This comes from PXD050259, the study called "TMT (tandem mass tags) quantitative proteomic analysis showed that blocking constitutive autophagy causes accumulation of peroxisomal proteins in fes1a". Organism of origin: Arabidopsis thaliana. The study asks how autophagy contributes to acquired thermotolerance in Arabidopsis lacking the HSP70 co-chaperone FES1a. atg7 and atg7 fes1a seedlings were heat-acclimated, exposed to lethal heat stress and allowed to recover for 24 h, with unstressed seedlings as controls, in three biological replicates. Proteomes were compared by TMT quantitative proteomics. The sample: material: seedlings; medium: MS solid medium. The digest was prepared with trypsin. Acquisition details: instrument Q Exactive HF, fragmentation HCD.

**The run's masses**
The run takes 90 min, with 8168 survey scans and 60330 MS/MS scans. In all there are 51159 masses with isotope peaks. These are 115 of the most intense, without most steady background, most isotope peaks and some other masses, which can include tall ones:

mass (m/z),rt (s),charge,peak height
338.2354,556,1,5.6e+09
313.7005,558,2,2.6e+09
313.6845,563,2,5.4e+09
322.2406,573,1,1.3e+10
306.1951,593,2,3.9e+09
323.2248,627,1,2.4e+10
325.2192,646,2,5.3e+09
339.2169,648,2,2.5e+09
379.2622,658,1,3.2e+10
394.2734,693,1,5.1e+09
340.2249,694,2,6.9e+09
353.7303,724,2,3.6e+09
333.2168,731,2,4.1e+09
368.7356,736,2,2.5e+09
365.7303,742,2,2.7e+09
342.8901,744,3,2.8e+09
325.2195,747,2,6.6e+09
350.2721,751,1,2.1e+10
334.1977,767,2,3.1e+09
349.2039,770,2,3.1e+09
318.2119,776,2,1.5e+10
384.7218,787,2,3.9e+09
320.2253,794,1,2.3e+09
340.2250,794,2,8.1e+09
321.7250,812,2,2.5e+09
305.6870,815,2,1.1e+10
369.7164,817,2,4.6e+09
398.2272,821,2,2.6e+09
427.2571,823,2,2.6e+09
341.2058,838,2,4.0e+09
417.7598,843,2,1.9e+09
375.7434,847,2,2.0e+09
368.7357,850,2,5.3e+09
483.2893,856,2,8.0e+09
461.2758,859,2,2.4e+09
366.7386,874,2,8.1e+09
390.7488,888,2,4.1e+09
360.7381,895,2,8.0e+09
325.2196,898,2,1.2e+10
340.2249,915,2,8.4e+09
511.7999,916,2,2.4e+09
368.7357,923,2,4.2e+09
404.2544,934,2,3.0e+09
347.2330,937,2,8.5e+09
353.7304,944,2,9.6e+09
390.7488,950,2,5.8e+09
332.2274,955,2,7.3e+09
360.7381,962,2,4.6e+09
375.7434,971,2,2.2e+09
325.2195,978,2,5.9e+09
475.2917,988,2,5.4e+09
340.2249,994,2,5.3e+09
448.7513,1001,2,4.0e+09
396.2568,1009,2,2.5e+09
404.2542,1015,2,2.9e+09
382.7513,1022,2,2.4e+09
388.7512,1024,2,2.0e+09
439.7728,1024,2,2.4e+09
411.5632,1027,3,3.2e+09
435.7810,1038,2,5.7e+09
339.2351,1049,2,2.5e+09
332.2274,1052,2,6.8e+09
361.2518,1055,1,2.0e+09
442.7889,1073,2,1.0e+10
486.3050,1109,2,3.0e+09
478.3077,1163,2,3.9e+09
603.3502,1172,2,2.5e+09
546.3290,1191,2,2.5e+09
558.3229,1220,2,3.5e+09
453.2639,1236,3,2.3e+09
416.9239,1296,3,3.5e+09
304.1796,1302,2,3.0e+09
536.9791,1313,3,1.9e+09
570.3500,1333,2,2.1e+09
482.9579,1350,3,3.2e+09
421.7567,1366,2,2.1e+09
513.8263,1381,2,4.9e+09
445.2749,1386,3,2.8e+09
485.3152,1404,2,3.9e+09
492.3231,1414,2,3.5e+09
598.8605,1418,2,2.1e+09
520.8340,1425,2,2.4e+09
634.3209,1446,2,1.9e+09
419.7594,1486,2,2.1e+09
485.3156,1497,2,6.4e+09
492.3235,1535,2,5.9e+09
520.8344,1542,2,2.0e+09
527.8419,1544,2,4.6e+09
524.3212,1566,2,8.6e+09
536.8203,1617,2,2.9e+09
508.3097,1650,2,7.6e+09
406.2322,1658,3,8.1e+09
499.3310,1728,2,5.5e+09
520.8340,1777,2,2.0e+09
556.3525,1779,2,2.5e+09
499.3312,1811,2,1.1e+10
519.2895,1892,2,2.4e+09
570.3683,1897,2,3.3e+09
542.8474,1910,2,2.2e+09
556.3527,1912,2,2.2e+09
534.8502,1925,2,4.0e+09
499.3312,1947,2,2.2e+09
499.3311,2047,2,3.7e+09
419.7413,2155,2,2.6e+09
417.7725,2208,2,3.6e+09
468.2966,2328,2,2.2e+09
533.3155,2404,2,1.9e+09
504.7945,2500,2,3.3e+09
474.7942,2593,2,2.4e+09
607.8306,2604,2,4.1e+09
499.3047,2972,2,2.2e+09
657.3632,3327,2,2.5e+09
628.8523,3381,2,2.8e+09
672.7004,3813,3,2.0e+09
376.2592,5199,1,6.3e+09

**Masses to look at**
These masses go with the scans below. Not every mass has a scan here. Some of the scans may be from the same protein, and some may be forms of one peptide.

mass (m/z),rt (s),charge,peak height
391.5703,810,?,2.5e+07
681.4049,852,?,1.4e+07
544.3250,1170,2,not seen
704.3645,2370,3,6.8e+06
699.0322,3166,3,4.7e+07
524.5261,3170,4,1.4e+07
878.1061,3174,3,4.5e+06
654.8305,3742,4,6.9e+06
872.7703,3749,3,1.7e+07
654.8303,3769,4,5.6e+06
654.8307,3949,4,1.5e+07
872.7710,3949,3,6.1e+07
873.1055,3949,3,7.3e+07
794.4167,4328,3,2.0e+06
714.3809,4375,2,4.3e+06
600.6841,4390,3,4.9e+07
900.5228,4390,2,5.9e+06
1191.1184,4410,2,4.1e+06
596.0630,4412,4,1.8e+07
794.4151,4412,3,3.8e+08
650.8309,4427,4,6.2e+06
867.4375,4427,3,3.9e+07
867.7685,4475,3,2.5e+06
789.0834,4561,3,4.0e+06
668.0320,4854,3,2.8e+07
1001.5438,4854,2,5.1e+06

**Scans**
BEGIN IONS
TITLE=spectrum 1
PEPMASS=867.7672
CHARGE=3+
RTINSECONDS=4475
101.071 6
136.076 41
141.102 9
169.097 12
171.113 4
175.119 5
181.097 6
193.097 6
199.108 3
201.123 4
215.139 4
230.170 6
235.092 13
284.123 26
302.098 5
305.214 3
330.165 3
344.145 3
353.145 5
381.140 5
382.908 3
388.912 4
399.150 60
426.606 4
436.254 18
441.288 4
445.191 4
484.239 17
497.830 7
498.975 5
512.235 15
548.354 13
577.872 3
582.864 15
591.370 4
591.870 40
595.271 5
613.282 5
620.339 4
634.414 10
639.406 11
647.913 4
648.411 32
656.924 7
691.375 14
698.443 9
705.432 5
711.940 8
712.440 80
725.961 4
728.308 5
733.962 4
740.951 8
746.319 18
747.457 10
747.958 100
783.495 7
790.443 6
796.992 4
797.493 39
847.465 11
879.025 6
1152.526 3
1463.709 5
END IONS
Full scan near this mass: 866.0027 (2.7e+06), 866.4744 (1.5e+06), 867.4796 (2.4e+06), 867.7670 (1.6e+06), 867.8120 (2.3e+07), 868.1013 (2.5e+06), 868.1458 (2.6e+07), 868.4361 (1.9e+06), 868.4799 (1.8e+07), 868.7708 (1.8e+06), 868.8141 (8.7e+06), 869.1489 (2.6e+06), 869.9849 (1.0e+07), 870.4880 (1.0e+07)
Plausible peptides:
- (+304.21)-MPSAVGYQPTLSTEMGTLQ(+0.98)ER | 0.60
Source protein: ATP synthase subunit beta, chloroplastic (atpB, P19366), if the peptide is right
Peak identities: 175.12 y1 +R, 1152.53 y10, 1463.71 y13 +PTL, 436.25 b1 +(+304.21)-M, 620.34 b3 +PS, 691.38 b4 +A, 790.44 b5 +V, 847.47 b6 +G, 101.07 imm Q, 136.08 imm Y, 305.21 whole tag

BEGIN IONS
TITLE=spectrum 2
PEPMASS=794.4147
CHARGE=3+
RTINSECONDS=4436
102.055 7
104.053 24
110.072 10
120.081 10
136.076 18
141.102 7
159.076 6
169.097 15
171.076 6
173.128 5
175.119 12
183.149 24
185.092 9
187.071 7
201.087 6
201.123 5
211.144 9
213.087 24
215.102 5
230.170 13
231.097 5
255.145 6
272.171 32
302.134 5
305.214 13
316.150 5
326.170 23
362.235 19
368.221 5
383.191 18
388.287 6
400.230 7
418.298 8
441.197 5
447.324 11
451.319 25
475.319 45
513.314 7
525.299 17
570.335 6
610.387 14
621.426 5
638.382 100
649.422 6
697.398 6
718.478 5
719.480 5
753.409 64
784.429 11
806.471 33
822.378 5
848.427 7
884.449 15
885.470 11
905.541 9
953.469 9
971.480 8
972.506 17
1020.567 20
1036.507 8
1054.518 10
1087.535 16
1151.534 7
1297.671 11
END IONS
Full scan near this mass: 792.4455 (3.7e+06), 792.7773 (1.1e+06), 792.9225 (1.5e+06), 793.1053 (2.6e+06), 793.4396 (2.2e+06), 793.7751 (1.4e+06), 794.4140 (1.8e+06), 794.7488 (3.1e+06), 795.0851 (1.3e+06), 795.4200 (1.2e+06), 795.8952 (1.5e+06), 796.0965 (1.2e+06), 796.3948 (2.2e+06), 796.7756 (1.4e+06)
Plausible peptides:
- (+304.21)-GIYPAVDPLDSTSTM(+15.99)LQPR | 0.99
Source protein: ATP synthase subunit beta, chloroplastic (atpB, P19366)
Peak identities: 175.12 y1 +R, 272.17 y2 +P, 400.23 y3 +Q, 513.31 y4 +L, 848.43 y7 +STM(+15.99), 1036.51 y9 +ST, 1151.53 y10 +D, 362.24 b1 +(+304.21)-G, 475.32 b2 +I, 638.38 b3 +Y, 806.47 b5 +PA, 905.54 b6 +V, 1020.57 b7 +D, 255.15 y2-17, 697.40 y6-64, 784.43 y7-64, 972.51 y9-64, 1087.54 y10-64, 1297.67 y12-64, 447.32 a2, 610.39 a3, 141.10 int. PA-28, 169.10 int. PA, 183.15 int. PL-28, 185.09 int. DP-28, 211.14 int. PL, 213.09 int. DP, 215.10 int. VD, 316.15 int. LDS, 326.17 int. DPL, 383.19 int. PAVD, 441.20 int. DPLD, 104.05 imm M, 136.08 imm Y, 305.21 whole tag

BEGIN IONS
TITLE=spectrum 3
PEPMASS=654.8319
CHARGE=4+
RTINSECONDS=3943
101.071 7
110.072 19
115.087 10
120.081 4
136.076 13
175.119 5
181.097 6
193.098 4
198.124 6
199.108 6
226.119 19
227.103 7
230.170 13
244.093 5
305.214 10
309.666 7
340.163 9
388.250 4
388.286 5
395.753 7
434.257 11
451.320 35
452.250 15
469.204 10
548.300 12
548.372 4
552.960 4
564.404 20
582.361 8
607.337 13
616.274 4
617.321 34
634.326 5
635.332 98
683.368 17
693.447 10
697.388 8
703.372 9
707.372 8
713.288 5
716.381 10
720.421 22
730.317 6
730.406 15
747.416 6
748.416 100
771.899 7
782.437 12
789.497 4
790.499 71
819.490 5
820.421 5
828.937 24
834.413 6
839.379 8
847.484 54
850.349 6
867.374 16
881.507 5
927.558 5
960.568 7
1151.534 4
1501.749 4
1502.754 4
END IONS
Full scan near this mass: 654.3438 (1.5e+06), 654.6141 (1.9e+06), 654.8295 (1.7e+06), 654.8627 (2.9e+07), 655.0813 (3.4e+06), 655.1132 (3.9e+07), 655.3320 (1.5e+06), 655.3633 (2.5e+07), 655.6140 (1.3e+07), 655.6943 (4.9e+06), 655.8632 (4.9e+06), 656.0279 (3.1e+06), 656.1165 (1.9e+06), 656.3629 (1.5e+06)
Plausible peptides:
- (+304.21)-M(+15.99)PSAVGYQPTLSTEMGTLQER | 0.90
Source protein: ATP synthase subunit beta, chloroplastic (atpB, P19366)
Peak identities: 175.12 y1 +R, 703.37 y6, 834.41 y7 +M, 1151.53 y10 +STE, 452.25 b1 +(+304.21)-M(+15.99), 707.37 b4 +PSA, 101.07 imm Q, 136.08 imm Y, 305.21 whole tag

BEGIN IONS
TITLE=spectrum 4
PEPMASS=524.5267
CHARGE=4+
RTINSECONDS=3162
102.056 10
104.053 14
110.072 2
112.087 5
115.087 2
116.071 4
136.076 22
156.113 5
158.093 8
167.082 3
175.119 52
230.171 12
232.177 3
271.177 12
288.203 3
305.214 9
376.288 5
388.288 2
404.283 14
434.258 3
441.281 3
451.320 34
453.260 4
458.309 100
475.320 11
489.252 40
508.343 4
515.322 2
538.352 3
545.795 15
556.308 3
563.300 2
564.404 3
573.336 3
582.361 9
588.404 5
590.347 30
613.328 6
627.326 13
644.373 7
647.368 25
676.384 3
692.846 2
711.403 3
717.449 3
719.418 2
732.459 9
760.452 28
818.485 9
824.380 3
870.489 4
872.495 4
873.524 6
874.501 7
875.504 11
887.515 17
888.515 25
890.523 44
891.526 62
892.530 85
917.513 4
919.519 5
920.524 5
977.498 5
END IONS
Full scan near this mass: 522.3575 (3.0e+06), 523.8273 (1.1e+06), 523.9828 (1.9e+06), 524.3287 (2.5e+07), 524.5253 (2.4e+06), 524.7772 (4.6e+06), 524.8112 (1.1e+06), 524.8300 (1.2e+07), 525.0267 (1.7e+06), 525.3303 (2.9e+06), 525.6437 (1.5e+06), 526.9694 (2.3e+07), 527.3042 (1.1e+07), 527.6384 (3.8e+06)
Plausible peptides:
- (+304.21)-TREGNDLYMEMK(+304.21) | 0.99
Source protein: ATP synthase subunit beta, chloroplastic (atpB, P19366)
Peak identities: 451.32 y1 +K(+304.21), 582.36 y2 +M, 711.40 y3 +E, 977.50 b6, 489.25 b6^2, 545.80 b7^2 +L, 627.33 b8^2 +Y, 692.85 b9^2 +M, 102.06 imm E, 104.05 imm M, 112.09 imm R-17, 136.08 imm Y, 305.21 whole tag
Looks chimeric with: (+304.21)-VADGLLR/2 at m/z 524.33, with 175.12 y1, 288.20 y2, 458.31 y4, 475.32 b2, 573.34 y5, 590.35 b3, 644.37 y6, 647.37 b4, 760.45 b5

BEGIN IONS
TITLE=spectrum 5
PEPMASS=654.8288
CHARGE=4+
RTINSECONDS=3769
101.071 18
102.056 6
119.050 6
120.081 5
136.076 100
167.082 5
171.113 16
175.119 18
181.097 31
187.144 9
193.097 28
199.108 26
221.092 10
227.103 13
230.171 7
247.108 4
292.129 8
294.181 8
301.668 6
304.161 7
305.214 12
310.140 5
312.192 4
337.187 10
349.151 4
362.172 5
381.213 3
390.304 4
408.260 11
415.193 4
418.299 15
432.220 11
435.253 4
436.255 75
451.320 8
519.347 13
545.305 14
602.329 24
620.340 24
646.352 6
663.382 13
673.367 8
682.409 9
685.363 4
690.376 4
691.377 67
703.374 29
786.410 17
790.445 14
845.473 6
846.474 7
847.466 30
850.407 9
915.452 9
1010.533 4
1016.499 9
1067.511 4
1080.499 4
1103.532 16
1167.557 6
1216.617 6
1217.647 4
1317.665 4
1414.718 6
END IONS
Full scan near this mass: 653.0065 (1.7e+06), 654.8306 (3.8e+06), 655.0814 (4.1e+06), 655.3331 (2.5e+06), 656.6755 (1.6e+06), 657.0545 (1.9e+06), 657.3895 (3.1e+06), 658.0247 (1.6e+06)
Plausible peptides:
- (+304.21)-MPSAVGYQPTLSTEM(+15.99)GTLQER | 0.99
Source protein: ATP synthase subunit beta, chloroplastic (atpB, P19366)
Peak identities: 175.12 y1 +R, 304.16 y2 +E, 432.22 y3 +Q, 545.31 y4 +L, 646.35 y5 +T, 703.37 y6 +G, 850.41 y7 +M(+15.99), 1080.50 y9 +TE, 436.26 b1 +(+304.21)-M, 620.34 b3 +PS, 691.38 b4 +A, 790.45 b5 +V, 847.47 b6 +G, 1010.53 b7 +Y, 415.19 y3-17, 685.36 y6-18, 786.41 y7-64, 915.45 y8-64, 1016.50 y9-64, 1103.53 y10-64, 1216.62 y11-64, 1317.67 y12-64, 1414.72 y13-64, 602.33 b3-18, 673.37 b4-18, 408.26 a1, 663.38 a4, 171.11 int. AV, 181.10 int. PT-18, 193.10 int. GY-28, 199.11 int. PT, 221.09 int. GY, 292.13 int. YQ, 294.18 int. PTL-18, 312.19 int. PTL, 349.15 int. GYQ, 101.07 imm Q, 102.06 imm E, 136.08 imm Y, 305.21 whole tag

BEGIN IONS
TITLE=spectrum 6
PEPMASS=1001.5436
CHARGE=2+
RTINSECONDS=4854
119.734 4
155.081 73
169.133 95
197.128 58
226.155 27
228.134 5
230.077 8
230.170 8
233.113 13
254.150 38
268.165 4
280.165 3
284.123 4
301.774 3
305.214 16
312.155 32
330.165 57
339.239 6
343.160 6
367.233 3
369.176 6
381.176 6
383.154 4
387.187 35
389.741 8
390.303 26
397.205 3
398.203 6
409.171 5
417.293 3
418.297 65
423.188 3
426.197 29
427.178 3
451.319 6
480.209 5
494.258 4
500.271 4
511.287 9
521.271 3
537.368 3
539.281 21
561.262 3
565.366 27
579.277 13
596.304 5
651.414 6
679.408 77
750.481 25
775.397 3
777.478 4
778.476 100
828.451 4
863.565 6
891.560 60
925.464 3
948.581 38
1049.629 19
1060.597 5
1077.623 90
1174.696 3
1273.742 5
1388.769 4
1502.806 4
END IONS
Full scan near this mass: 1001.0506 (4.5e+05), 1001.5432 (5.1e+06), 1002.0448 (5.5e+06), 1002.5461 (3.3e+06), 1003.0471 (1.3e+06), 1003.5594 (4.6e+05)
Plausible peptides:
- (+304.21)-IFNVLGEPVDNLGPVD | 0.99
Source protein: ATP synthase subunit beta, chloroplastic (atpB, P19366)
Peak identities: 233.11 y2 +VD, 330.17 y3 +P, 387.19 y4 +G, 500.27 y5 +L, 925.46 y9, 418.30 b1 +(+304.21)-I, 565.37 b2 +F, 679.41 b3 +N, 778.48 b4 +V, 891.56 b5 +L, 948.58 b6 +G, 1077.62 b7 +E, 1273.74 b9 +PV, 1388.77 b10 +D, 1502.81 b11 +N, 312.16 y3-18, 369.18 y4-18, 596.30 y6-18, 1060.60 b7-17, 390.30 a1, 537.37 a2, 651.41 a3, 750.48 a4, 863.57 a5, 1049.63 a7, 155.08 int. GP, 169.13 int. PV-28, 197.13 int. PV, 228.13 int. NL, 230.08 int. DN, 254.15 int. GPV, 268.17 int. LGP, 284.12 int. GEP, 343.16 int. DNL, 367.23 int. LGPV, 397.21 int. LGEP, 426.20 int. PVDN, 539.28 int. PVDNL, 305.21 whole tag

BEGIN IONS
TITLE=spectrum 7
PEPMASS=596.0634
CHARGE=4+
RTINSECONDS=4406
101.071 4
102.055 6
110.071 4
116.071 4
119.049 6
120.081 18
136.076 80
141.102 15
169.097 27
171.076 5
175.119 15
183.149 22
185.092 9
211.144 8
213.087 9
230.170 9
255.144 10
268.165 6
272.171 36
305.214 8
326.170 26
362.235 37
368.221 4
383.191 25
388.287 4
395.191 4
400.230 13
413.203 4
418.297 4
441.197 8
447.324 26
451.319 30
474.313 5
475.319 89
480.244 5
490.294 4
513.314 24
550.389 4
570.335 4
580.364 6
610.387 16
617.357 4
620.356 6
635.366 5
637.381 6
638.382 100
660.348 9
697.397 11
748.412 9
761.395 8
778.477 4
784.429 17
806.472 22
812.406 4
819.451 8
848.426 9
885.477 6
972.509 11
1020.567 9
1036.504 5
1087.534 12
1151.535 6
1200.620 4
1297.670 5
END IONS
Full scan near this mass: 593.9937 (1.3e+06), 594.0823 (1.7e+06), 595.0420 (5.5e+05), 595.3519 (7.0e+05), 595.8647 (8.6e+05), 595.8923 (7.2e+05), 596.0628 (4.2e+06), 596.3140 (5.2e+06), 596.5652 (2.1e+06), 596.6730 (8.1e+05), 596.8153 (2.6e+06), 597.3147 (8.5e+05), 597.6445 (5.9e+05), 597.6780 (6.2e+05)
The same neutral mass as scan 2, in a different charge state. Shared peaks include that scan's b7, y1, y2, y3, y4, y7, y9 and y10.
Plausible peptides:
- (+304.21)-GIYPAVDPLDSTSTM(+15.99)LQPR | 0.99
Source protein: ATP synthase subunit beta, chloroplastic (atpB, P19366)
Peak identities: 175.12 y1 +R, 272.17 y2 +P, 400.23 y3 +Q, 513.31 y4 +L, 660.35 y5 +M(+15.99), 761.40 y6 +T, 848.43 y7 +S, 1036.50 y9 +ST, 1151.54 y10 +D, 362.24 b1 +(+304.21)-G, 475.32 b2 +I, 638.38 b3 +Y, 806.47 b5 +PA, 1020.57 b7 +VD, 255.14 y2-17, 697.40 y6-64, 784.43 y7-64, 885.48 y8-64, 972.51 y9-64, 1087.53 y10-64, 1200.62 y11-64, 1297.67 y12-64, 447.32 a2, 610.39 a3, 778.48 a5, 141.10 int. PA-28, 169.10 int. PA, 183.15 int. PL-28, 185.09 int. DP-28, 211.14 int. PL, 213.09 int. DP, 268.17 int. PAV, 326.17 int. DPL, 383.19 int. PAVD, 413.20 int. PLDS, 441.20 int. DPLD, 480.24 int. PAVDP, 101.07 imm Q, 136.08 imm Y, 305.21 whole tag

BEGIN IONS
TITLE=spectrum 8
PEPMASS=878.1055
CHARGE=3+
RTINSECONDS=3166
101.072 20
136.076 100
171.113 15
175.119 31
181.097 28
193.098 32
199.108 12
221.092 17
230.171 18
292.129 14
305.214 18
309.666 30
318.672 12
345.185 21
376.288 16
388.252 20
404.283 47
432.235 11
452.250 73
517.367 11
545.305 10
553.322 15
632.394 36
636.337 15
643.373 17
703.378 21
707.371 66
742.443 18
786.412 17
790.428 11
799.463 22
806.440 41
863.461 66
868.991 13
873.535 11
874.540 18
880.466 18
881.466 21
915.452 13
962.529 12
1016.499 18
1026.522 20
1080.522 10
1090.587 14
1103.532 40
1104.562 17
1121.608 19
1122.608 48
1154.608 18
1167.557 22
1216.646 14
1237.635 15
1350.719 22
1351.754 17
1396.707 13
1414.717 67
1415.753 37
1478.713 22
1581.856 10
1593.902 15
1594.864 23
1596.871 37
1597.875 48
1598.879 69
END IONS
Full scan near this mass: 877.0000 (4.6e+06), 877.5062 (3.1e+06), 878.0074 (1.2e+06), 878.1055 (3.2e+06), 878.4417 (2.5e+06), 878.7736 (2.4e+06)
Compared with scan 3, the neutral mass is about 16.00 Da heavier. Recurring here: that scan's b1, b4, y1 and y6.
Plausible peptides:
- (+304.21)-M(+15.99)PSAVGYQPTLSTEM(+15.99)GTLQER | 0.99
Source protein: ATP synthase subunit beta, chloroplastic (atpB, P19366)
Peak identities: 175.12 y1 +R, 545.31 y4 +LQE, 703.38 y6 +GT, 1478.71 y13, 452.25 b1 +(+304.21)-M(+15.99), 636.34 b3 +PS, 707.37 b4 +A, 806.44 b5 +V, 863.46 b6 +G, 1026.52 b7 +Y, 786.41 y7-64, 915.45 y8-64, 1016.50 y9-64, 1103.53 y10-64, 1414.72 y13-64, 643.37 b4-64, 742.44 b5-64, 799.46 b6-64, 962.53 b7-64, 1090.59 b8-64, 101.07 imm Q, 136.08 imm Y, 305.21 whole tag
Looks chimeric with: (+304.21)-VLDIQPTEIHQR/2 at m/z 877.00, with 517.37 b2, 553.32 y4, 632.39 b3, 873.54 b5, 880.47 y7, 1121.61 y9

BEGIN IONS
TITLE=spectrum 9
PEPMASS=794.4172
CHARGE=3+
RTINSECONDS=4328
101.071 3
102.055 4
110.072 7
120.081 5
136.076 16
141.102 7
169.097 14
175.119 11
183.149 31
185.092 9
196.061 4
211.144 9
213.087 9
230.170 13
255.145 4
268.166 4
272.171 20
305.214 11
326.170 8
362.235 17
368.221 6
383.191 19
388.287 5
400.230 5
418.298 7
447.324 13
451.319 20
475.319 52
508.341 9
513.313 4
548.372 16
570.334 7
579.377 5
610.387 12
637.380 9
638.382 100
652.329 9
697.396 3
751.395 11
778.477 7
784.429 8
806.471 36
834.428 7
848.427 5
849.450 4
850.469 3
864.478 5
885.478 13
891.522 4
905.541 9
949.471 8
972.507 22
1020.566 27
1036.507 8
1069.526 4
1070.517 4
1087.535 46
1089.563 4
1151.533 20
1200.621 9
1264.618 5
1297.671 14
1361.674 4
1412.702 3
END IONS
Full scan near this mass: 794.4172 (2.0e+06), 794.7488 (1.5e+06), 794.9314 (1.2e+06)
The same neutral mass as scan 7, at another charge. The peaks in common include scan 7's b7, y1, y2, y3, y4, y7, y9 and y10.
Plausible peptides:
- (+304.21)-GIYPAVDPLDSTSTM(+15.99)LQPR | 0.99
Source protein: ATP synthase subunit beta, chloroplastic (atpB, P19366)
Peak identities: 175.12 y1 +R, 272.17 y2 +P, 400.23 y3 +Q, 513.31 y4 +L, 848.43 y7 +STM(+15.99), 949.47 y8 +T, 1036.51 y9 +S, 1151.53 y10 +D, 1264.62 y11 +L, 1361.67 y12 +P, 362.24 b1 +(+304.21)-G, 475.32 b2 +I, 638.38 b3 +Y, 806.47 b5 +PA, 905.54 b6 +V, 1020.57 b7 +D, 255.15 y2-17, 697.40 y6-64, 784.43 y7-64, 885.48 y8-64, 972.51 y9-64, 1087.54 y10-64, 1200.62 y11-64, 1297.67 y12-64, 1412.70 y13-64, 447.32 a2, 610.39 a3, 778.48 a5, 141.10 int. PA-28, 169.10 int. PA, 183.15 int. PL-28, 185.09 int. DP-28, 211.14 int. PL, 213.09 int. DP, 268.17 int. PAV, 326.17 int. DPL, 383.19 int. PAVD, 101.07 imm Q, 136.08 imm Y, 305.21 whole tag

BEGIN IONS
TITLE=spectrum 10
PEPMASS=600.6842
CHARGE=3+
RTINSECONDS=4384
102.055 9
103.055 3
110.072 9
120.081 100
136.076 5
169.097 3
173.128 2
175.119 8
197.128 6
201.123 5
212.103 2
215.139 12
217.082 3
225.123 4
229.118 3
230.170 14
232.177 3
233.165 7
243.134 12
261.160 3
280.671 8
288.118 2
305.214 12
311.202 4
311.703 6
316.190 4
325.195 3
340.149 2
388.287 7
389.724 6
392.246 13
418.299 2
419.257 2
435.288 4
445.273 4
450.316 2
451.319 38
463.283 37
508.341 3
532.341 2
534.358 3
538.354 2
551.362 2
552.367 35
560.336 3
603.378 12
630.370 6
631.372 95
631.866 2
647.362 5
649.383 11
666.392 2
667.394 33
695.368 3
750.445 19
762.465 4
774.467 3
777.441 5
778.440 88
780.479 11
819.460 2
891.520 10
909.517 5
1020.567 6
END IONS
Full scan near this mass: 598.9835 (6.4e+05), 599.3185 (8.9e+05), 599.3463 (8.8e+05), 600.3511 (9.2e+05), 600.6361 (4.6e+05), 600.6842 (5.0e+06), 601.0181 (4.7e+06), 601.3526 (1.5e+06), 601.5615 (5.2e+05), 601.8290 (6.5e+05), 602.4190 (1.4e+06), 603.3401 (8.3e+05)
Plausible peptides:
- (+304.21)-SAPAFIELDTK(+304.21) | 0.99
Source protein: ATP synthase subunit beta, chloroplastic (atpB, P19366)
Peak identities: 451.32 y1 +K(+304.21), 552.37 y2 +T, 667.39 y3 +D, 780.48 y4 +L, 909.52 y5 +E, 392.25 b1 +(+304.21)-S, 463.28 b2 +A, 560.34 b3 +P, 631.37 b4 +A, 778.44 b5 +F, 891.52 b6 +I, 1020.57 b7 +E, 534.36 y2-18, 649.38 y3-18, 325.20 y3-18^2, 762.47 y4-18, 445.27 b2-18, 435.29 a2, 532.34 a3, 603.38 a4, 750.45 a5, 169.10 int. AP, 201.12 int. LD-28, 215.14 int. IE-28, 217.08 int. DT, 225.12 int. IE-18, 229.12 int. LD, 233.17 int. FI-28, 243.13 int. IE, 261.16 int. FI, 102.06 imm E, 120.08 imm F, 305.21 whole tag

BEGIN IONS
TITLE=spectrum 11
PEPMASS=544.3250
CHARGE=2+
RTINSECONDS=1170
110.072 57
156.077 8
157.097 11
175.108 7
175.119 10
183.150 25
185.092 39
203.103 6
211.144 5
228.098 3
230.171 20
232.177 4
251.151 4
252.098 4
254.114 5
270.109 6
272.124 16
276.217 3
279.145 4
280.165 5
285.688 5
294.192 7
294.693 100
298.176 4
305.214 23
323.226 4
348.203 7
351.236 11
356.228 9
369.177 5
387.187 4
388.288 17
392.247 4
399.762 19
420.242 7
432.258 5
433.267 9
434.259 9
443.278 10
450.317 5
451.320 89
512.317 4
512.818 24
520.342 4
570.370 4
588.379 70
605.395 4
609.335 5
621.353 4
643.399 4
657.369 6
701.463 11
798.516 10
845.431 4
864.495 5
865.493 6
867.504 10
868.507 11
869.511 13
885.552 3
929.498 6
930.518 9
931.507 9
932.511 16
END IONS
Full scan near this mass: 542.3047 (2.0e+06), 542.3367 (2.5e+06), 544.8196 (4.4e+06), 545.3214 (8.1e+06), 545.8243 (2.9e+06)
Plausible peptides:
- TTSPIHK(+304.21) | 0.98
Source protein: ATP synthase subunit beta, chloroplastic (atpB, P19366)
Peak identities: 451.32 y1 +K(+304.21), 588.38 y2 +H, 701.46 y3 +I, 798.52 y4 +P, 399.76 y4^2, 885.55 y5 +S, 443.28 y5^2, 203.10 b2 +TT, 387.19 b4 +SP, 570.37 y2-18, 185.09 b2-18, 272.12 b3-18, 369.18 b4-18, 175.11 a2, 183.15 int. PI-28, 211.14 int. PI, 251.15 int. IH, 280.17 int. SPI-18, 298.18 int. SPI, 348.20 int. PIH, 110.07 imm H, 305.21 whole tag

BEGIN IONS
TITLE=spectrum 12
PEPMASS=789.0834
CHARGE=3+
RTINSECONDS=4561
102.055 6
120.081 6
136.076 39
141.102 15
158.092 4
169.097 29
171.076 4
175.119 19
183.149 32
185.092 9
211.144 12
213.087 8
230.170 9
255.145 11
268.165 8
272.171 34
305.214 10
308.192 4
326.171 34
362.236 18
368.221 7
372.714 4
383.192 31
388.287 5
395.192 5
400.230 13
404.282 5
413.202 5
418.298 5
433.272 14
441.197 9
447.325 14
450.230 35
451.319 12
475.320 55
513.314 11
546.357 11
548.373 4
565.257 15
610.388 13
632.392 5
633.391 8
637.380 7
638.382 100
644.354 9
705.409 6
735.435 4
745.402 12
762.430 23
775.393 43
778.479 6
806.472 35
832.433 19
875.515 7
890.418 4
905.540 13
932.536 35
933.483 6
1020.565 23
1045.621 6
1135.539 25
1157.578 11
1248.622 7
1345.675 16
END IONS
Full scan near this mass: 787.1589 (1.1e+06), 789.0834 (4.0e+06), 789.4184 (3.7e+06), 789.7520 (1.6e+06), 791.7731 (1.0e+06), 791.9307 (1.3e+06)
Relative to scan 2, the neutral mass is about 15.99 Da lighter. Recurring here: scan 2's b3, b5, b6, b7, y1, y2, y3 and y4. Moved by the same mass: that scan's y7 to 832.43, y10 to 1135.54.
Plausible peptides:
- (+304.21)-GIYPAVDPLDSTSTMLQPR | 0.99
Source protein: ATP synthase subunit beta, chloroplastic (atpB, P19366)
Peak identities: 175.12 y1 +R, 272.17 y2 +P, 400.23 y3 +Q, 513.31 y4 +L, 644.35 y5 +M, 745.40 y6 +T, 832.43 y7 +S, 933.48 y8 +T, 1135.54 y10 +DS, 1248.62 y11 +L, 1345.68 y12 +P, 362.24 b1 +(+304.21)-G, 475.32 b2 +I, 638.38 b3 +Y, 735.44 b4 +P, 806.47 b5 +A, 905.54 b6 +V, 1020.57 b7 +D, 158.09 y1-17, 255.15 y2-17, 447.33 a2, 610.39 a3, 778.48 a5, 141.10 int. PA-28, 169.10 int. PA, 183.15 int. PL-28, 185.09 int. DP-28, 211.14 int. PL, 213.09 int. DP, 268.17 int. PAV, 326.17 int. DPL, 383.19 int. PAVD, 413.20 int. PLDS, 441.20 int. DPLD, 136.08 imm Y, 305.21 whole tag

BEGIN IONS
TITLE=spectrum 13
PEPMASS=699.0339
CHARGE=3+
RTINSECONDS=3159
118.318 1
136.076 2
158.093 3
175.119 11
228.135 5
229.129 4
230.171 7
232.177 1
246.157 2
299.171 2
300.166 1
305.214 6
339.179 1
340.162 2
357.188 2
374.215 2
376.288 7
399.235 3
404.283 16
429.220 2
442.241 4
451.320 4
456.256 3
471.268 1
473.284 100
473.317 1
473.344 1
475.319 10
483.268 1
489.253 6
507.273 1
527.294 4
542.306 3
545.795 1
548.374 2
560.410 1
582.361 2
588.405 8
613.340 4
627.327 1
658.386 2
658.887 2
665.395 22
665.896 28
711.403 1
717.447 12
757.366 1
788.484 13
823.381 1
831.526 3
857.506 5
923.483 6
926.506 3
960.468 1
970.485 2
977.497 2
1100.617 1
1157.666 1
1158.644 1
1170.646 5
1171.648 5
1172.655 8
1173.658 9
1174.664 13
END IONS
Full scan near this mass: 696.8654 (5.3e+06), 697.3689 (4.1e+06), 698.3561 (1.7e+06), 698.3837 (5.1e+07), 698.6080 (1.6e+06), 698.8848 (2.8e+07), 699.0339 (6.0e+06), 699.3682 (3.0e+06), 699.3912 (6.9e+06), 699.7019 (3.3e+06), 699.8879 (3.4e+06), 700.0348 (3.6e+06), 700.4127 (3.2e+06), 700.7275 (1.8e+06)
The same neutral mass as scan 4, in a different charge state and at about the same time. The peaks in common include scan 4's b6, b6^2, b7^2, b8^2, y1, y2 and y3.
Plausible peptides:
- (+304.21)-TREGNDLYMEMK(+304.21) | 0.90
Source protein: ATP synthase subunit beta, chloroplastic (atpB, P19366)
Peak identities: 451.32 y1 +K(+304.21), 582.36 y2 +M, 711.40 y3 +E, 977.50 b6, 489.25 b6^2, 545.80 b7^2 +L, 627.33 b8^2 +Y, 757.37 b10^2 +ME, 960.47 b6-17, 136.08 imm Y, 305.21 whole tag

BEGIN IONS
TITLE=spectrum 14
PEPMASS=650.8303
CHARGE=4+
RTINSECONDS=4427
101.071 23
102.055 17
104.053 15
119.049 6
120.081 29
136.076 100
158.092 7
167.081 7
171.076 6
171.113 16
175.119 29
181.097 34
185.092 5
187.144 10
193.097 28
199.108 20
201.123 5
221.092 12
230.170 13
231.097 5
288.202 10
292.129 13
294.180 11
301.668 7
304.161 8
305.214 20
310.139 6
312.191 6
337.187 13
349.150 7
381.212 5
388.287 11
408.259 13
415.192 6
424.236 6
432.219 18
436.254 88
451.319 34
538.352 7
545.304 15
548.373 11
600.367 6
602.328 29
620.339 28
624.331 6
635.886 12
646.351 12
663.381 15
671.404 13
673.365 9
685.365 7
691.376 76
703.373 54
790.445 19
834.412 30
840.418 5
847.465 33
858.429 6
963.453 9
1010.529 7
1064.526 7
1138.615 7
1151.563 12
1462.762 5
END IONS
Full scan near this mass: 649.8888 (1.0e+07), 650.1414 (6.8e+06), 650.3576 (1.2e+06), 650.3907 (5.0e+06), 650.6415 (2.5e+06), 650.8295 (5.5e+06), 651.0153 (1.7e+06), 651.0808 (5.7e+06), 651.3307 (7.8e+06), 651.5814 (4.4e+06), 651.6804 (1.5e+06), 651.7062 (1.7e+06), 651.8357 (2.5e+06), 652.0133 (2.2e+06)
Relative to scan 5, this peptide measures about 15.99 Da lighter. Recurring here: scan 5's b6, b7, y1, y2, y3, y4, y5 and y6. Shifted by that mass: scan 5's y7 to 834.41.
Plausible peptides:
- (+304.21)-MPSAVGYQPTLSTEMGTLQER | 0.99
Source protein: ATP synthase subunit beta, chloroplastic (atpB, P19366)
Peak identities: 175.12 y1 +R, 304.16 y2 +E, 432.22 y3 +Q, 545.30 y4 +L, 646.35 y5 +T, 703.37 y6 +G, 834.41 y7 +M, 963.45 y8 +E, 436.25 b1 +(+304.21)-M, 620.34 b3 +PS, 691.38 b4 +A, 790.45 b5 +V, 847.47 b6 +G, 1010.53 b7 +Y, 158.09 y1-17, 415.19 y3-17, 685.37 y6-18, 602.33 b3-18, 673.37 b4-18, 408.26 a1, 663.38 a4, 167.08 int. PS-18, 171.11 int. AV, 181.10 int. PT-18, 185.09 int. PS, 193.10 int. GY-28, 199.11 int. PT, 201.12 int. LS, 221.09 int. GY, 231.10 int. TE, 292.13 int. YQ, 294.18 int. PTL-18, 312.19 int. PTL, 349.15 int. GYQ, 101.07 imm Q, 102.06 imm E, 104.05 imm M, 136.08 imm Y, 305.21 whole tag

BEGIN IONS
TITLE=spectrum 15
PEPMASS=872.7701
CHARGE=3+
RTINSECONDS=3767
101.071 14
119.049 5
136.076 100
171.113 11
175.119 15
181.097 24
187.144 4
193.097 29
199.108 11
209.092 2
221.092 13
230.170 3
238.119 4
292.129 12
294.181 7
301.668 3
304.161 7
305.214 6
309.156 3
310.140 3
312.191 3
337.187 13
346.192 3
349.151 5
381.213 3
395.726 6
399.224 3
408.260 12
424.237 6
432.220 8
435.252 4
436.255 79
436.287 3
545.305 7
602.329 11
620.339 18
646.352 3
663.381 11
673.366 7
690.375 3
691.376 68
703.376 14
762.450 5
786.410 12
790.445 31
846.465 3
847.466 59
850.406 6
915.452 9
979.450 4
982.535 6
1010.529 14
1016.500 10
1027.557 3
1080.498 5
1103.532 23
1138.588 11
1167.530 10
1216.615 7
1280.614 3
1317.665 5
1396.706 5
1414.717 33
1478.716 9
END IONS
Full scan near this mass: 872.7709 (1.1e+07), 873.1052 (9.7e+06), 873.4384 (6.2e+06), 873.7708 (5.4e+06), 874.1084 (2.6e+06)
The same neutral mass as scan 5, at another charge and at about the same time. The peaks in common include scan 5's y1, y2, y3, y4, y5, y6, y7 and y9.
Plausible peptides:
- (+304.21)-MPSAVGYQPTLSTEM(+15.99)GTLQER | 0.99
Source protein: ATP synthase subunit beta, chloroplastic (atpB, P19366)
Peak identities: 175.12 y1 +R, 304.16 y2 +E, 432.22 y3 +Q, 545.31 y4 +L, 646.35 y5 +T, 703.38 y6 +G, 850.41 y7 +M(+15.99), 979.45 y8 +E, 1080.50 y9 +T, 1167.53 y10 +S, 1280.61 y11 +L, 1478.72 y13 +PT, 436.26 b1 +(+304.21)-M, 620.34 b3 +PS, 691.38 b4 +A, 790.45 b5 +V, 847.47 b6 +G, 1010.53 b7 +Y, 1138.59 b8 +Q, 786.41 y7-64, 915.45 y8-64, 1016.50 y9-64, 1103.53 y10-64, 1216.62 y11-64, 1317.67 y12-64, 1414.72 y13-64, 602.33 b3-18, 673.37 b4-18, 408.26 a1, 663.38 a4, 762.45 a5, 982.54 a7, 171.11 int. AV, 181.10 int. PT-18, 193.10 int. GY-28, 199.11 int. PT, 221.09 int. GY, 292.13 int. YQ, 294.18 int. PTL-18, 312.19 int. PTL, 349.15 int. GYQ, 399.22 int. PTLS, 101.07 imm Q, 136.08 imm Y, 305.21 whole tag

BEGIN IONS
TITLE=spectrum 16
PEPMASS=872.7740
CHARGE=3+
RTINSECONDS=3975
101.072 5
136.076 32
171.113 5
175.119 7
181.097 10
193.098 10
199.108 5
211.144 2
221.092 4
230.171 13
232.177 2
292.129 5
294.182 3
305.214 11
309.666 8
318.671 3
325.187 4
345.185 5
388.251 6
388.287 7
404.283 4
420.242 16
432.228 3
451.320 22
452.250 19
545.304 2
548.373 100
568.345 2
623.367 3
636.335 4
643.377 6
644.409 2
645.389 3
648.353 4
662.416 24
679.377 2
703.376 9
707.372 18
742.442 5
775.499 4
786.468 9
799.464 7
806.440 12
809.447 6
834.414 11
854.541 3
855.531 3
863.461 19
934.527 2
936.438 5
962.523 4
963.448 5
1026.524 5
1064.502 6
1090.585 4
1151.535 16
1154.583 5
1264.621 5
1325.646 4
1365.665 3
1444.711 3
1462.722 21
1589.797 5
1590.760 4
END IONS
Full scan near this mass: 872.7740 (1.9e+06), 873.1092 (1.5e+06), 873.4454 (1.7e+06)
The same neutral mass as scan 3, at another charge. Recurring here: scan 3's b1, b4, y1, y6, y7 and y10.
Plausible peptides:
- (+304.21)-M(+15.99)PSAVGYQPTLSTEMGTLQER | 0.99
Source protein: ATP synthase subunit beta, chloroplastic (atpB, P19366)
Peak identities: 175.12 y1 +R, 545.30 y4 +LQE, 703.38 y6 +GT, 834.41 y7 +M, 963.45 y8 +E, 1064.50 y9 +T, 1151.54 y10 +S, 1264.62 y11 +L, 1365.67 y12 +T, 1462.72 y13 +P, 452.25 b1 +(+304.21)-M(+15.99), 636.34 b3 +PS, 707.37 b4 +A, 806.44 b5 +V, 863.46 b6 +G, 1026.52 b7 +Y, 1154.58 b8 +Q, 1444.71 y13-18, 643.38 b4-64, 742.44 b5-64, 799.46 b6-64, 962.52 b7-64, 1090.59 b8-64, 679.38 a4, 101.07 imm Q, 136.08 imm Y, 305.21 whole tag

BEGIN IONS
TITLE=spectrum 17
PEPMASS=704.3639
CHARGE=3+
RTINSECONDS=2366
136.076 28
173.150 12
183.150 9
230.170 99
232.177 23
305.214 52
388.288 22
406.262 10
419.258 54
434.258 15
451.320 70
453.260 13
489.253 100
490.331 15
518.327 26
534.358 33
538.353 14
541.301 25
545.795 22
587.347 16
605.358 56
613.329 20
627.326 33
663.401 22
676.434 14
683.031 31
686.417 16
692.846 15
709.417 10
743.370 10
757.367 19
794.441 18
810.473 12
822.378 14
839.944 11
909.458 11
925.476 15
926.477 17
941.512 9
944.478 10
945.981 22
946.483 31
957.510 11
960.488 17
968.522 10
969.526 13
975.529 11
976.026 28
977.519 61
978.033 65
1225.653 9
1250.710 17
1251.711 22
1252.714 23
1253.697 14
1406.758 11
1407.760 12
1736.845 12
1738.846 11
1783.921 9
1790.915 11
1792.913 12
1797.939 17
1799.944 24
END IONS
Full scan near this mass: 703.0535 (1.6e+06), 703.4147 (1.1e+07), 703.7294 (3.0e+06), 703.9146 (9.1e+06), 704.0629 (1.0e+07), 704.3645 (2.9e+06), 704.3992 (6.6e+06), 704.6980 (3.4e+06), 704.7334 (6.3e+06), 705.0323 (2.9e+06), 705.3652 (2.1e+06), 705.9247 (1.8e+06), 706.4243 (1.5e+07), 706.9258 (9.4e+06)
Relative to scan 13, this peptide measures about 15.99 Da heavier. Shared peaks include scan 13's b6^2, b7^2, b8^2, b10^2 and y1.
Plausible peptides:
- (+304.21)-TREGNDLYMEM(+15.99)K(+304.21) | 0.98
Source protein: ATP synthase subunit beta, chloroplastic (atpB, P19366)
Peak identities: 451.32 y1 +K(+304.21), 406.26 b1 +(+304.21)-T, 489.25 b6^2, 545.80 b7^2 +L, 627.33 b8^2 +Y, 692.85 b9^2 +M, 757.37 b10^2 +E, 534.36 y2-64, 663.40 y3-64, 794.44 y4-64, 957.51 y5-64, 822.38 b11-17^2, 683.03 parent-64^3, 136.08 imm Y, 305.21 whole tag

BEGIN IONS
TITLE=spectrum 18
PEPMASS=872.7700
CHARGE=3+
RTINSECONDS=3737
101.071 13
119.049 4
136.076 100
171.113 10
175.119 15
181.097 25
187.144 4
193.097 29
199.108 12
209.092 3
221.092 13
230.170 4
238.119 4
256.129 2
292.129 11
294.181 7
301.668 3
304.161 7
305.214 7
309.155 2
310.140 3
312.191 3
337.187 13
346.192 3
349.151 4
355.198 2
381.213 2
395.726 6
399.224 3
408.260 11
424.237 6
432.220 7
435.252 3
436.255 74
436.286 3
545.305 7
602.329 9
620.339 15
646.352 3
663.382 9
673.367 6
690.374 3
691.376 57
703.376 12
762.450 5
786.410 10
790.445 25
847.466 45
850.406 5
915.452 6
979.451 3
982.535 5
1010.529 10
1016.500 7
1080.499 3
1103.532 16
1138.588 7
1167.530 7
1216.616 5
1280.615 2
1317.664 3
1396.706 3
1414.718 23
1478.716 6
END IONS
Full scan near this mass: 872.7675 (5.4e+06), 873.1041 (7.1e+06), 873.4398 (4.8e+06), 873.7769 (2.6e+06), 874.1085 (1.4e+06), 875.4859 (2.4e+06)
The same precursor as scan 15. Shared peaks include that scan's y5, y6, y7, y8, y9, y10, y11 and y13.
Plausible peptides:
- (+304.21)-MPSAVGYQPTLSTEM(+15.99)GTLQER | 0.99
Source protein: ATP synthase subunit beta, chloroplastic (atpB, P19366)
Peak identities: 175.12 y1 +R, 304.16 y2 +E, 432.22 y3 +Q, 545.31 y4 +L, 646.35 y5 +T, 703.38 y6 +G, 850.41 y7 +M(+15.99), 979.45 y8 +E, 1080.50 y9 +T, 1167.53 y10 +S, 1280.62 y11 +L, 1478.72 y13 +PT, 436.26 b1 +(+304.21)-M, 620.34 b3 +PS, 691.38 b4 +A, 790.45 b5 +V, 847.47 b6 +G, 1010.53 b7 +Y, 1138.59 b8 +Q, 786.41 y7-64, 915.45 y8-64, 1016.50 y9-64, 1103.53 y10-64, 1216.62 y11-64, 1317.66 y12-64, 1414.72 y13-64, 602.33 b3-18, 673.37 b4-18, 408.26 a1, 663.38 a4, 762.45 a5, 982.54 a7, 171.11 int. AV, 181.10 int. PT-18, 193.10 int. GY-28, 199.11 int. PT, 221.09 int. GY, 238.12 int. PSA-18, 256.13 int. PSA, 292.13 int. YQ, 294.18 int. PTL-18, 312.19 int. PTL, 349.15 int. GYQ, 355.20 int. PSAV, 399.22 int. PTLS, 101.07 imm Q, 136.08 imm Y, 305.21 whole tag

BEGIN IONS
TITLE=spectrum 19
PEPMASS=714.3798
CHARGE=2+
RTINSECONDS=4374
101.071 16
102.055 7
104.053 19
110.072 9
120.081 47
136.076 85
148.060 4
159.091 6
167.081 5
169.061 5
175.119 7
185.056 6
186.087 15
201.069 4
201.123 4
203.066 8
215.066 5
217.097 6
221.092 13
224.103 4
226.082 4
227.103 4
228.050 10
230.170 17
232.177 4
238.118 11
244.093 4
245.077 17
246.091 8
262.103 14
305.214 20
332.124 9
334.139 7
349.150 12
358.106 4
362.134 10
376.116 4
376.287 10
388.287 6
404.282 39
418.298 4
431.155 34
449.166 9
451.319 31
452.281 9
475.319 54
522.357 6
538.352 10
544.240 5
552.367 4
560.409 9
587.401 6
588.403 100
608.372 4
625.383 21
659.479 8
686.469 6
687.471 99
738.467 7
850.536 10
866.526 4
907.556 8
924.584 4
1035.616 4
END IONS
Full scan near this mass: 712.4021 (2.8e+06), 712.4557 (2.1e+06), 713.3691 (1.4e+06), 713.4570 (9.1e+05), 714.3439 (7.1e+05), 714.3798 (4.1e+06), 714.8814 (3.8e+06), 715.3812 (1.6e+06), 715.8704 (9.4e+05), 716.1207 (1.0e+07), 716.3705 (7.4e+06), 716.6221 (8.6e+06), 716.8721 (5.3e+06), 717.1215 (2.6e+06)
Plausible peptides:
- (+304.21)-VALVYGQMNE | 0.99
Source protein: ATP synthase subunit beta, chloroplastic (atpB, P19366)
Peak identities: 148.06 y1 +E, 262.10 y2 +N, 404.28 b1 +(+304.21)-V, 475.32 b2 +A, 588.40 b3 +L, 687.47 b4 +V, 850.54 b5 +Y, 907.56 b6 +G, 1035.62 b7 +Q, 244.09 y2-18, 245.08 y2-17, 376.12 y3-17, 376.29 a1, 560.41 a3, 659.48 a4, 186.09 int. GQ, 221.09 int. YG, 246.09 int. MN, 349.15 int. YGQ, 101.07 imm Q, 102.06 imm E, 104.05 imm M, 136.08 imm Y, 305.21 whole tag

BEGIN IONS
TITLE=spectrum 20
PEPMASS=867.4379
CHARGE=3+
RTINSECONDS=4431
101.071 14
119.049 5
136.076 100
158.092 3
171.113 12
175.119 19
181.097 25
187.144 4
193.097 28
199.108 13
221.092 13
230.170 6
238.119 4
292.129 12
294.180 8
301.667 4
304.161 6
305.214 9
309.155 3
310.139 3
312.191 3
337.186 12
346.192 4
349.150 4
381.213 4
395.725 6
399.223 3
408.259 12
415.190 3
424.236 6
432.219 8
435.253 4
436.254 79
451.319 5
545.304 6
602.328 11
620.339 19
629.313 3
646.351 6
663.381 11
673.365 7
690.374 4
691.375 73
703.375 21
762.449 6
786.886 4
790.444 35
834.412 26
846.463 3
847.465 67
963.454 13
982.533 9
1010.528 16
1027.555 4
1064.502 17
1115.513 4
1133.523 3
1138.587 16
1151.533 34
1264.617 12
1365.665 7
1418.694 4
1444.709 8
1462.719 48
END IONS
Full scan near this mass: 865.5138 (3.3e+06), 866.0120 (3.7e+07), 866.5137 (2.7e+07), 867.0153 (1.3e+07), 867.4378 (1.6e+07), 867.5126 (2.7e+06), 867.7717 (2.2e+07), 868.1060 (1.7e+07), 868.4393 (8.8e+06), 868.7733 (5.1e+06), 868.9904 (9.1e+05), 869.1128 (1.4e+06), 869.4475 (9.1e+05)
The same neutral mass as scan 14, at another charge and at about the same time. Shared peaks include that scan's y1, y2, y3, y4, y5, y6, y7 and y8.
Plausible peptides:
- (+304.21)-MPSAVGYQPTLSTEMGTLQER | 0.99
Source protein: ATP synthase subunit beta, chloroplastic (atpB, P19366)
Peak identities: 175.12 y1 +R, 304.16 y2 +E, 432.22 y3 +Q, 545.30 y4 +L, 646.35 y5 +T, 703.38 y6 +G, 834.41 y7 +M, 963.45 y8 +E, 1064.50 y9 +T, 1151.53 y10 +S, 1264.62 y11 +L, 1365.67 y12 +T, 1462.72 y13 +P, 436.25 b1 +(+304.21)-M, 620.34 b3 +PS, 691.38 b4 +A, 790.44 b5 +V, 847.47 b6 +G, 1010.53 b7 +Y, 1138.59 b8 +Q, 158.09 y1-17, 415.19 y3-17, 1133.52 y10-18, 1444.71 y13-18, 786.89 y14-18^2, 602.33 b3-18, 673.37 b4-18, 408.26 a1, 663.38 a4, 762.45 a5, 982.53 a7, 171.11 int. AV, 181.10 int. PT-18, 193.10 int. GY-28, 199.11 int. PT, 221.09 int. GY, 292.13 int. YQ, 294.18 int. PTL-18, 312.19 int. PTL, 349.15 int. GYQ, 399.22 int. PTLS, 629.31 int. PTLSTE, 101.07 imm Q, 136.08 imm Y, 305.21 whole tag

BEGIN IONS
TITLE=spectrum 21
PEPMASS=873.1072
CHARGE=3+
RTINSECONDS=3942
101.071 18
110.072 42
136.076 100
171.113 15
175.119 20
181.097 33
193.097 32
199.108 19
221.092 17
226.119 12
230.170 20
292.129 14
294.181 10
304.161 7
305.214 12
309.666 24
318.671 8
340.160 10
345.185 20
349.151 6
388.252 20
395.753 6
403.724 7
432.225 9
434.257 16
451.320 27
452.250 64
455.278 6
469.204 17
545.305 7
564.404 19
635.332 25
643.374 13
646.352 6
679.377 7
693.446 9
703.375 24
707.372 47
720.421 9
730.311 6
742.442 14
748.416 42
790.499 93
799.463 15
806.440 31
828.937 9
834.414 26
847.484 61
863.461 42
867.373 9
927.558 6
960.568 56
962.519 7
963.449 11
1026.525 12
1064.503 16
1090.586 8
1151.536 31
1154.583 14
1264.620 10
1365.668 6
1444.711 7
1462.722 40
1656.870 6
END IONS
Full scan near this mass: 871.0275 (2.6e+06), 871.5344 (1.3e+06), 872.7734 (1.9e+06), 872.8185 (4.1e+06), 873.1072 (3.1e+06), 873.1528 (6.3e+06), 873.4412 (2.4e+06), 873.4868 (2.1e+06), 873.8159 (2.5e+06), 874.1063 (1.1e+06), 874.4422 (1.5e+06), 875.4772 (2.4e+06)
Plausible peptides:
- (+304.21)-M(+15.99)PSAVGYQPTLSTEMGTLQER selected as M+1 | 0.99
Source protein: ATP synthase subunit beta, chloroplastic (atpB, P19366)
Peak identities: 175.12 y1 +R, 304.16 y2 +E, 545.31 y4 +LQ, 646.35 y5 +T, 703.38 y6 +G, 834.41 y7 +M, 963.45 y8 +E, 1064.50 y9 +T, 1151.54 y10 +S, 1264.62 y11 +L, 1365.67 y12 +T, 1462.72 y13 +P, 452.25 b1 +(+304.21)-M(+15.99), 707.37 b4 +PSA, 806.44 b5 +V, 863.46 b6 +G, 1026.53 b7 +Y, 1154.58 b8 +Q, 1444.71 y13-18, 643.37 b4-64, 742.44 b5-64, 799.46 b6-64, 1090.59 b8-64, 679.38 a4, 349.15 int. GYQ, 101.07 imm Q, 136.08 imm Y, 305.21 whole tag

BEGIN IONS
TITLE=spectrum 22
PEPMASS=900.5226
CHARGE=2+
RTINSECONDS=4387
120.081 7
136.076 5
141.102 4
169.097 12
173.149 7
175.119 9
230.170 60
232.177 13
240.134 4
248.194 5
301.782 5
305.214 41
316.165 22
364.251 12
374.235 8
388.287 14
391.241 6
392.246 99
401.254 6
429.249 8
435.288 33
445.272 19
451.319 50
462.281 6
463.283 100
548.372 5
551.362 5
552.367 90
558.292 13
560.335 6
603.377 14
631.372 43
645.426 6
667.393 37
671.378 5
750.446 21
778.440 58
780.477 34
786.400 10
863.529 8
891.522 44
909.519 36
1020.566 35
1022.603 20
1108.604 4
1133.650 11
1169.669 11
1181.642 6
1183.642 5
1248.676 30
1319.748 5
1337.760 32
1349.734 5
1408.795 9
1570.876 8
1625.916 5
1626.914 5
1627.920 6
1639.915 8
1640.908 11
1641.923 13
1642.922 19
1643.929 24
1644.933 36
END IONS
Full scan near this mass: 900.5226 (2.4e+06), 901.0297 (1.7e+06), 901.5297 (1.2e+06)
Same neutral mass as scan 10, in a different charge state and at about the same time. The peaks in common include that scan's b5, b6, b7, y1, y2, y3, y4 and y5.
Plausible peptides:
- (+304.21)-SAPAFIELDTK(+304.21) | 0.99
Source protein: ATP synthase subunit beta, chloroplastic (atpB, P19366)
Peak identities: 451.32 y1 +K(+304.21), 552.37 y2 +T, 667.39 y3 +D, 780.48 y4 +L, 909.52 y5 +E, 1022.60 y6 +I, 1169.67 y7 +F, 1337.76 y9 +PA, 1408.80 y10 +A, 392.25 b1 +(+304.21)-S, 463.28 b2 +A, 560.34 b3 +P, 631.37 b4 +A, 778.44 b5 +F, 891.52 b6 +I, 1020.57 b7 +E, 1133.65 b8 +L, 1248.68 b9 +D, 1349.73 b10 +T, 1319.75 y9-18, 445.27 b2-18, 364.25 a1, 435.29 a2, 603.38 a4, 750.45 a5, 863.53 a6, 141.10 int. AP-28, 169.10 int. AP, 240.13 int. APA, 316.17 int. PAF, 429.25 int. PAFI, 558.29 int. PAFIE, 671.38 int. PAFIEL, 120.08 imm F, 305.21 whole tag

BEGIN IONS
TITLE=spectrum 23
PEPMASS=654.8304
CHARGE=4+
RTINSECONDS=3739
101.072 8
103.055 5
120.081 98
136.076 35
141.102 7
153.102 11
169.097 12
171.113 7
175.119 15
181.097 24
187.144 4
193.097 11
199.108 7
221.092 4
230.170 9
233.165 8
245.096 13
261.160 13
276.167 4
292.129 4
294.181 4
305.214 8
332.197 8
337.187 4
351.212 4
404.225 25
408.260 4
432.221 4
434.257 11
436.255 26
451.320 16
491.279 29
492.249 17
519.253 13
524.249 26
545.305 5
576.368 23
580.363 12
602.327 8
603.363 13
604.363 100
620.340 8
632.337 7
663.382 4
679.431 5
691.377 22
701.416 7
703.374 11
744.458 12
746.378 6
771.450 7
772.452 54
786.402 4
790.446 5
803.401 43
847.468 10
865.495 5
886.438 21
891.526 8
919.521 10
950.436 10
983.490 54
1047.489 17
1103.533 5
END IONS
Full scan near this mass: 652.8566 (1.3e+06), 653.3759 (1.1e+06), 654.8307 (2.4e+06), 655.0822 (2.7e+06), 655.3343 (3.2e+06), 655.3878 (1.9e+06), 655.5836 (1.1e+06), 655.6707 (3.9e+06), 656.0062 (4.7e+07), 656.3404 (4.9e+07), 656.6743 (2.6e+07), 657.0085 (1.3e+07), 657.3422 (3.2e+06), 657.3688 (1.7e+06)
The same neutral mass as scan 15, in a different charge state and at about the same time. Shared peaks include that scan's b3, b4, b5, b6, y1, y3, y4 and y6.
Plausible peptides:
- (+304.21)-MPSAVGYQPTLSTEM(+15.99)GTLQER | 0.90
Source protein: ATP synthase subunit beta, chloroplastic (atpB, P19366)
Peak identities: 175.12 y1 +R, 432.22 y3 +QE, 545.31 y4 +L, 703.37 y6 +GT, 436.26 b1 +(+304.21)-M, 620.34 b3 +PS, 691.38 b4 +A, 790.45 b5 +V, 847.47 b6 +G, 1103.53 y10-64, 602.33 b3-18, 408.26 a1, 663.38 a4, 101.07 imm Q, 136.08 imm Y, 305.21 whole tag

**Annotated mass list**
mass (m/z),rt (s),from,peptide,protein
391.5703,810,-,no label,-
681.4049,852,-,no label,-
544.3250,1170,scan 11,TTSPIHK(+304.21),atpB
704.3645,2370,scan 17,(+304.21)-TREGNDLYMEM(+15.99)K(+304.21),atpB
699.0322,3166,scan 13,(+304.21)-TREGNDLYMEMK(+304.21),atpB
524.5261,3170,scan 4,(+304.21)-TREGNDLYMEMK(+304.21),atpB
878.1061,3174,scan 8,(+304.21)-M(+15.99)PSAVGYQPTLSTEM(+15.99)GTLQER,atpB
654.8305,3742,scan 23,(+304.21)-MPSAVGYQPTLSTEM(+15.99)GTLQER,atpB
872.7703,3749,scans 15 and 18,(+304.21)-MPSAVGYQPTLSTEM(+15.99)GTLQER,atpB
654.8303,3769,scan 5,(+304.21)-MPSAVGYQPTLSTEM(+15.99)GTLQER,atpB
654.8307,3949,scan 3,(+304.21)-M(+15.99)PSAVGYQPTLSTEMGTLQER,atpB
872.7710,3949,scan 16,(+304.21)-M(+15.99)PSAVGYQPTLSTEMGTLQER,atpB
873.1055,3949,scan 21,(+304.21)-M(+15.99)PSAVGYQPTLSTEMGTLQER selected as M+1,atpB
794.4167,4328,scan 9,(+304.21)-GIYPAVDPLDSTSTM(+15.99)LQPR,atpB
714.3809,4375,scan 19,(+304.21)-VALVYGQMNE,atpB
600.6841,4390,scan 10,(+304.21)-SAPAFIELDTK(+304.21),atpB
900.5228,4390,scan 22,(+304.21)-SAPAFIELDTK(+304.21),atpB
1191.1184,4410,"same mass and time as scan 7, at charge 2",(+304.21)-GIYPAVDPLDSTSTM(+15.99)LQPR,atpB
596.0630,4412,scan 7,(+304.21)-GIYPAVDPLDSTSTM(+15.99)LQPR,atpB
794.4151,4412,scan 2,(+304.21)-GIYPAVDPLDSTSTM(+15.99)LQPR,atpB
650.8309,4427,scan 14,(+304.21)-MPSAVGYQPTLSTEMGTLQER,atpB
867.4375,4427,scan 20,(+304.21)-MPSAVGYQPTLSTEMGTLQER,atpB
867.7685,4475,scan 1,(+304.21)-MPSAVGYQPTLSTEMGTLQ(+0.98)ER (uncertain),"atpB, if the peptide is right"
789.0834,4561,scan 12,(+304.21)-GIYPAVDPLDSTSTMLQPR,atpB
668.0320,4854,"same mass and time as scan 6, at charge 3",(+304.21)-IFNVLGEPVDNLGPVD,atpB
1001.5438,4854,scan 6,(+304.21)-IFNVLGEPVDNLGPVD,atpB

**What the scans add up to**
- Scans 2, 3, 4, 5, 6, 7, 8, 9, 10, 11, 12, 13, 14, 15, 16, 17, 18, 19, 20, 21, 22 and 23: 7 peptides of ATP synthase subunit beta, chloroplastic (atpB, P19366). These scans cover residues 110-125, 128-145, 206-217, 232-241, 292-312 and 360-378 of its 498 residues. Scan 1 may belong here too.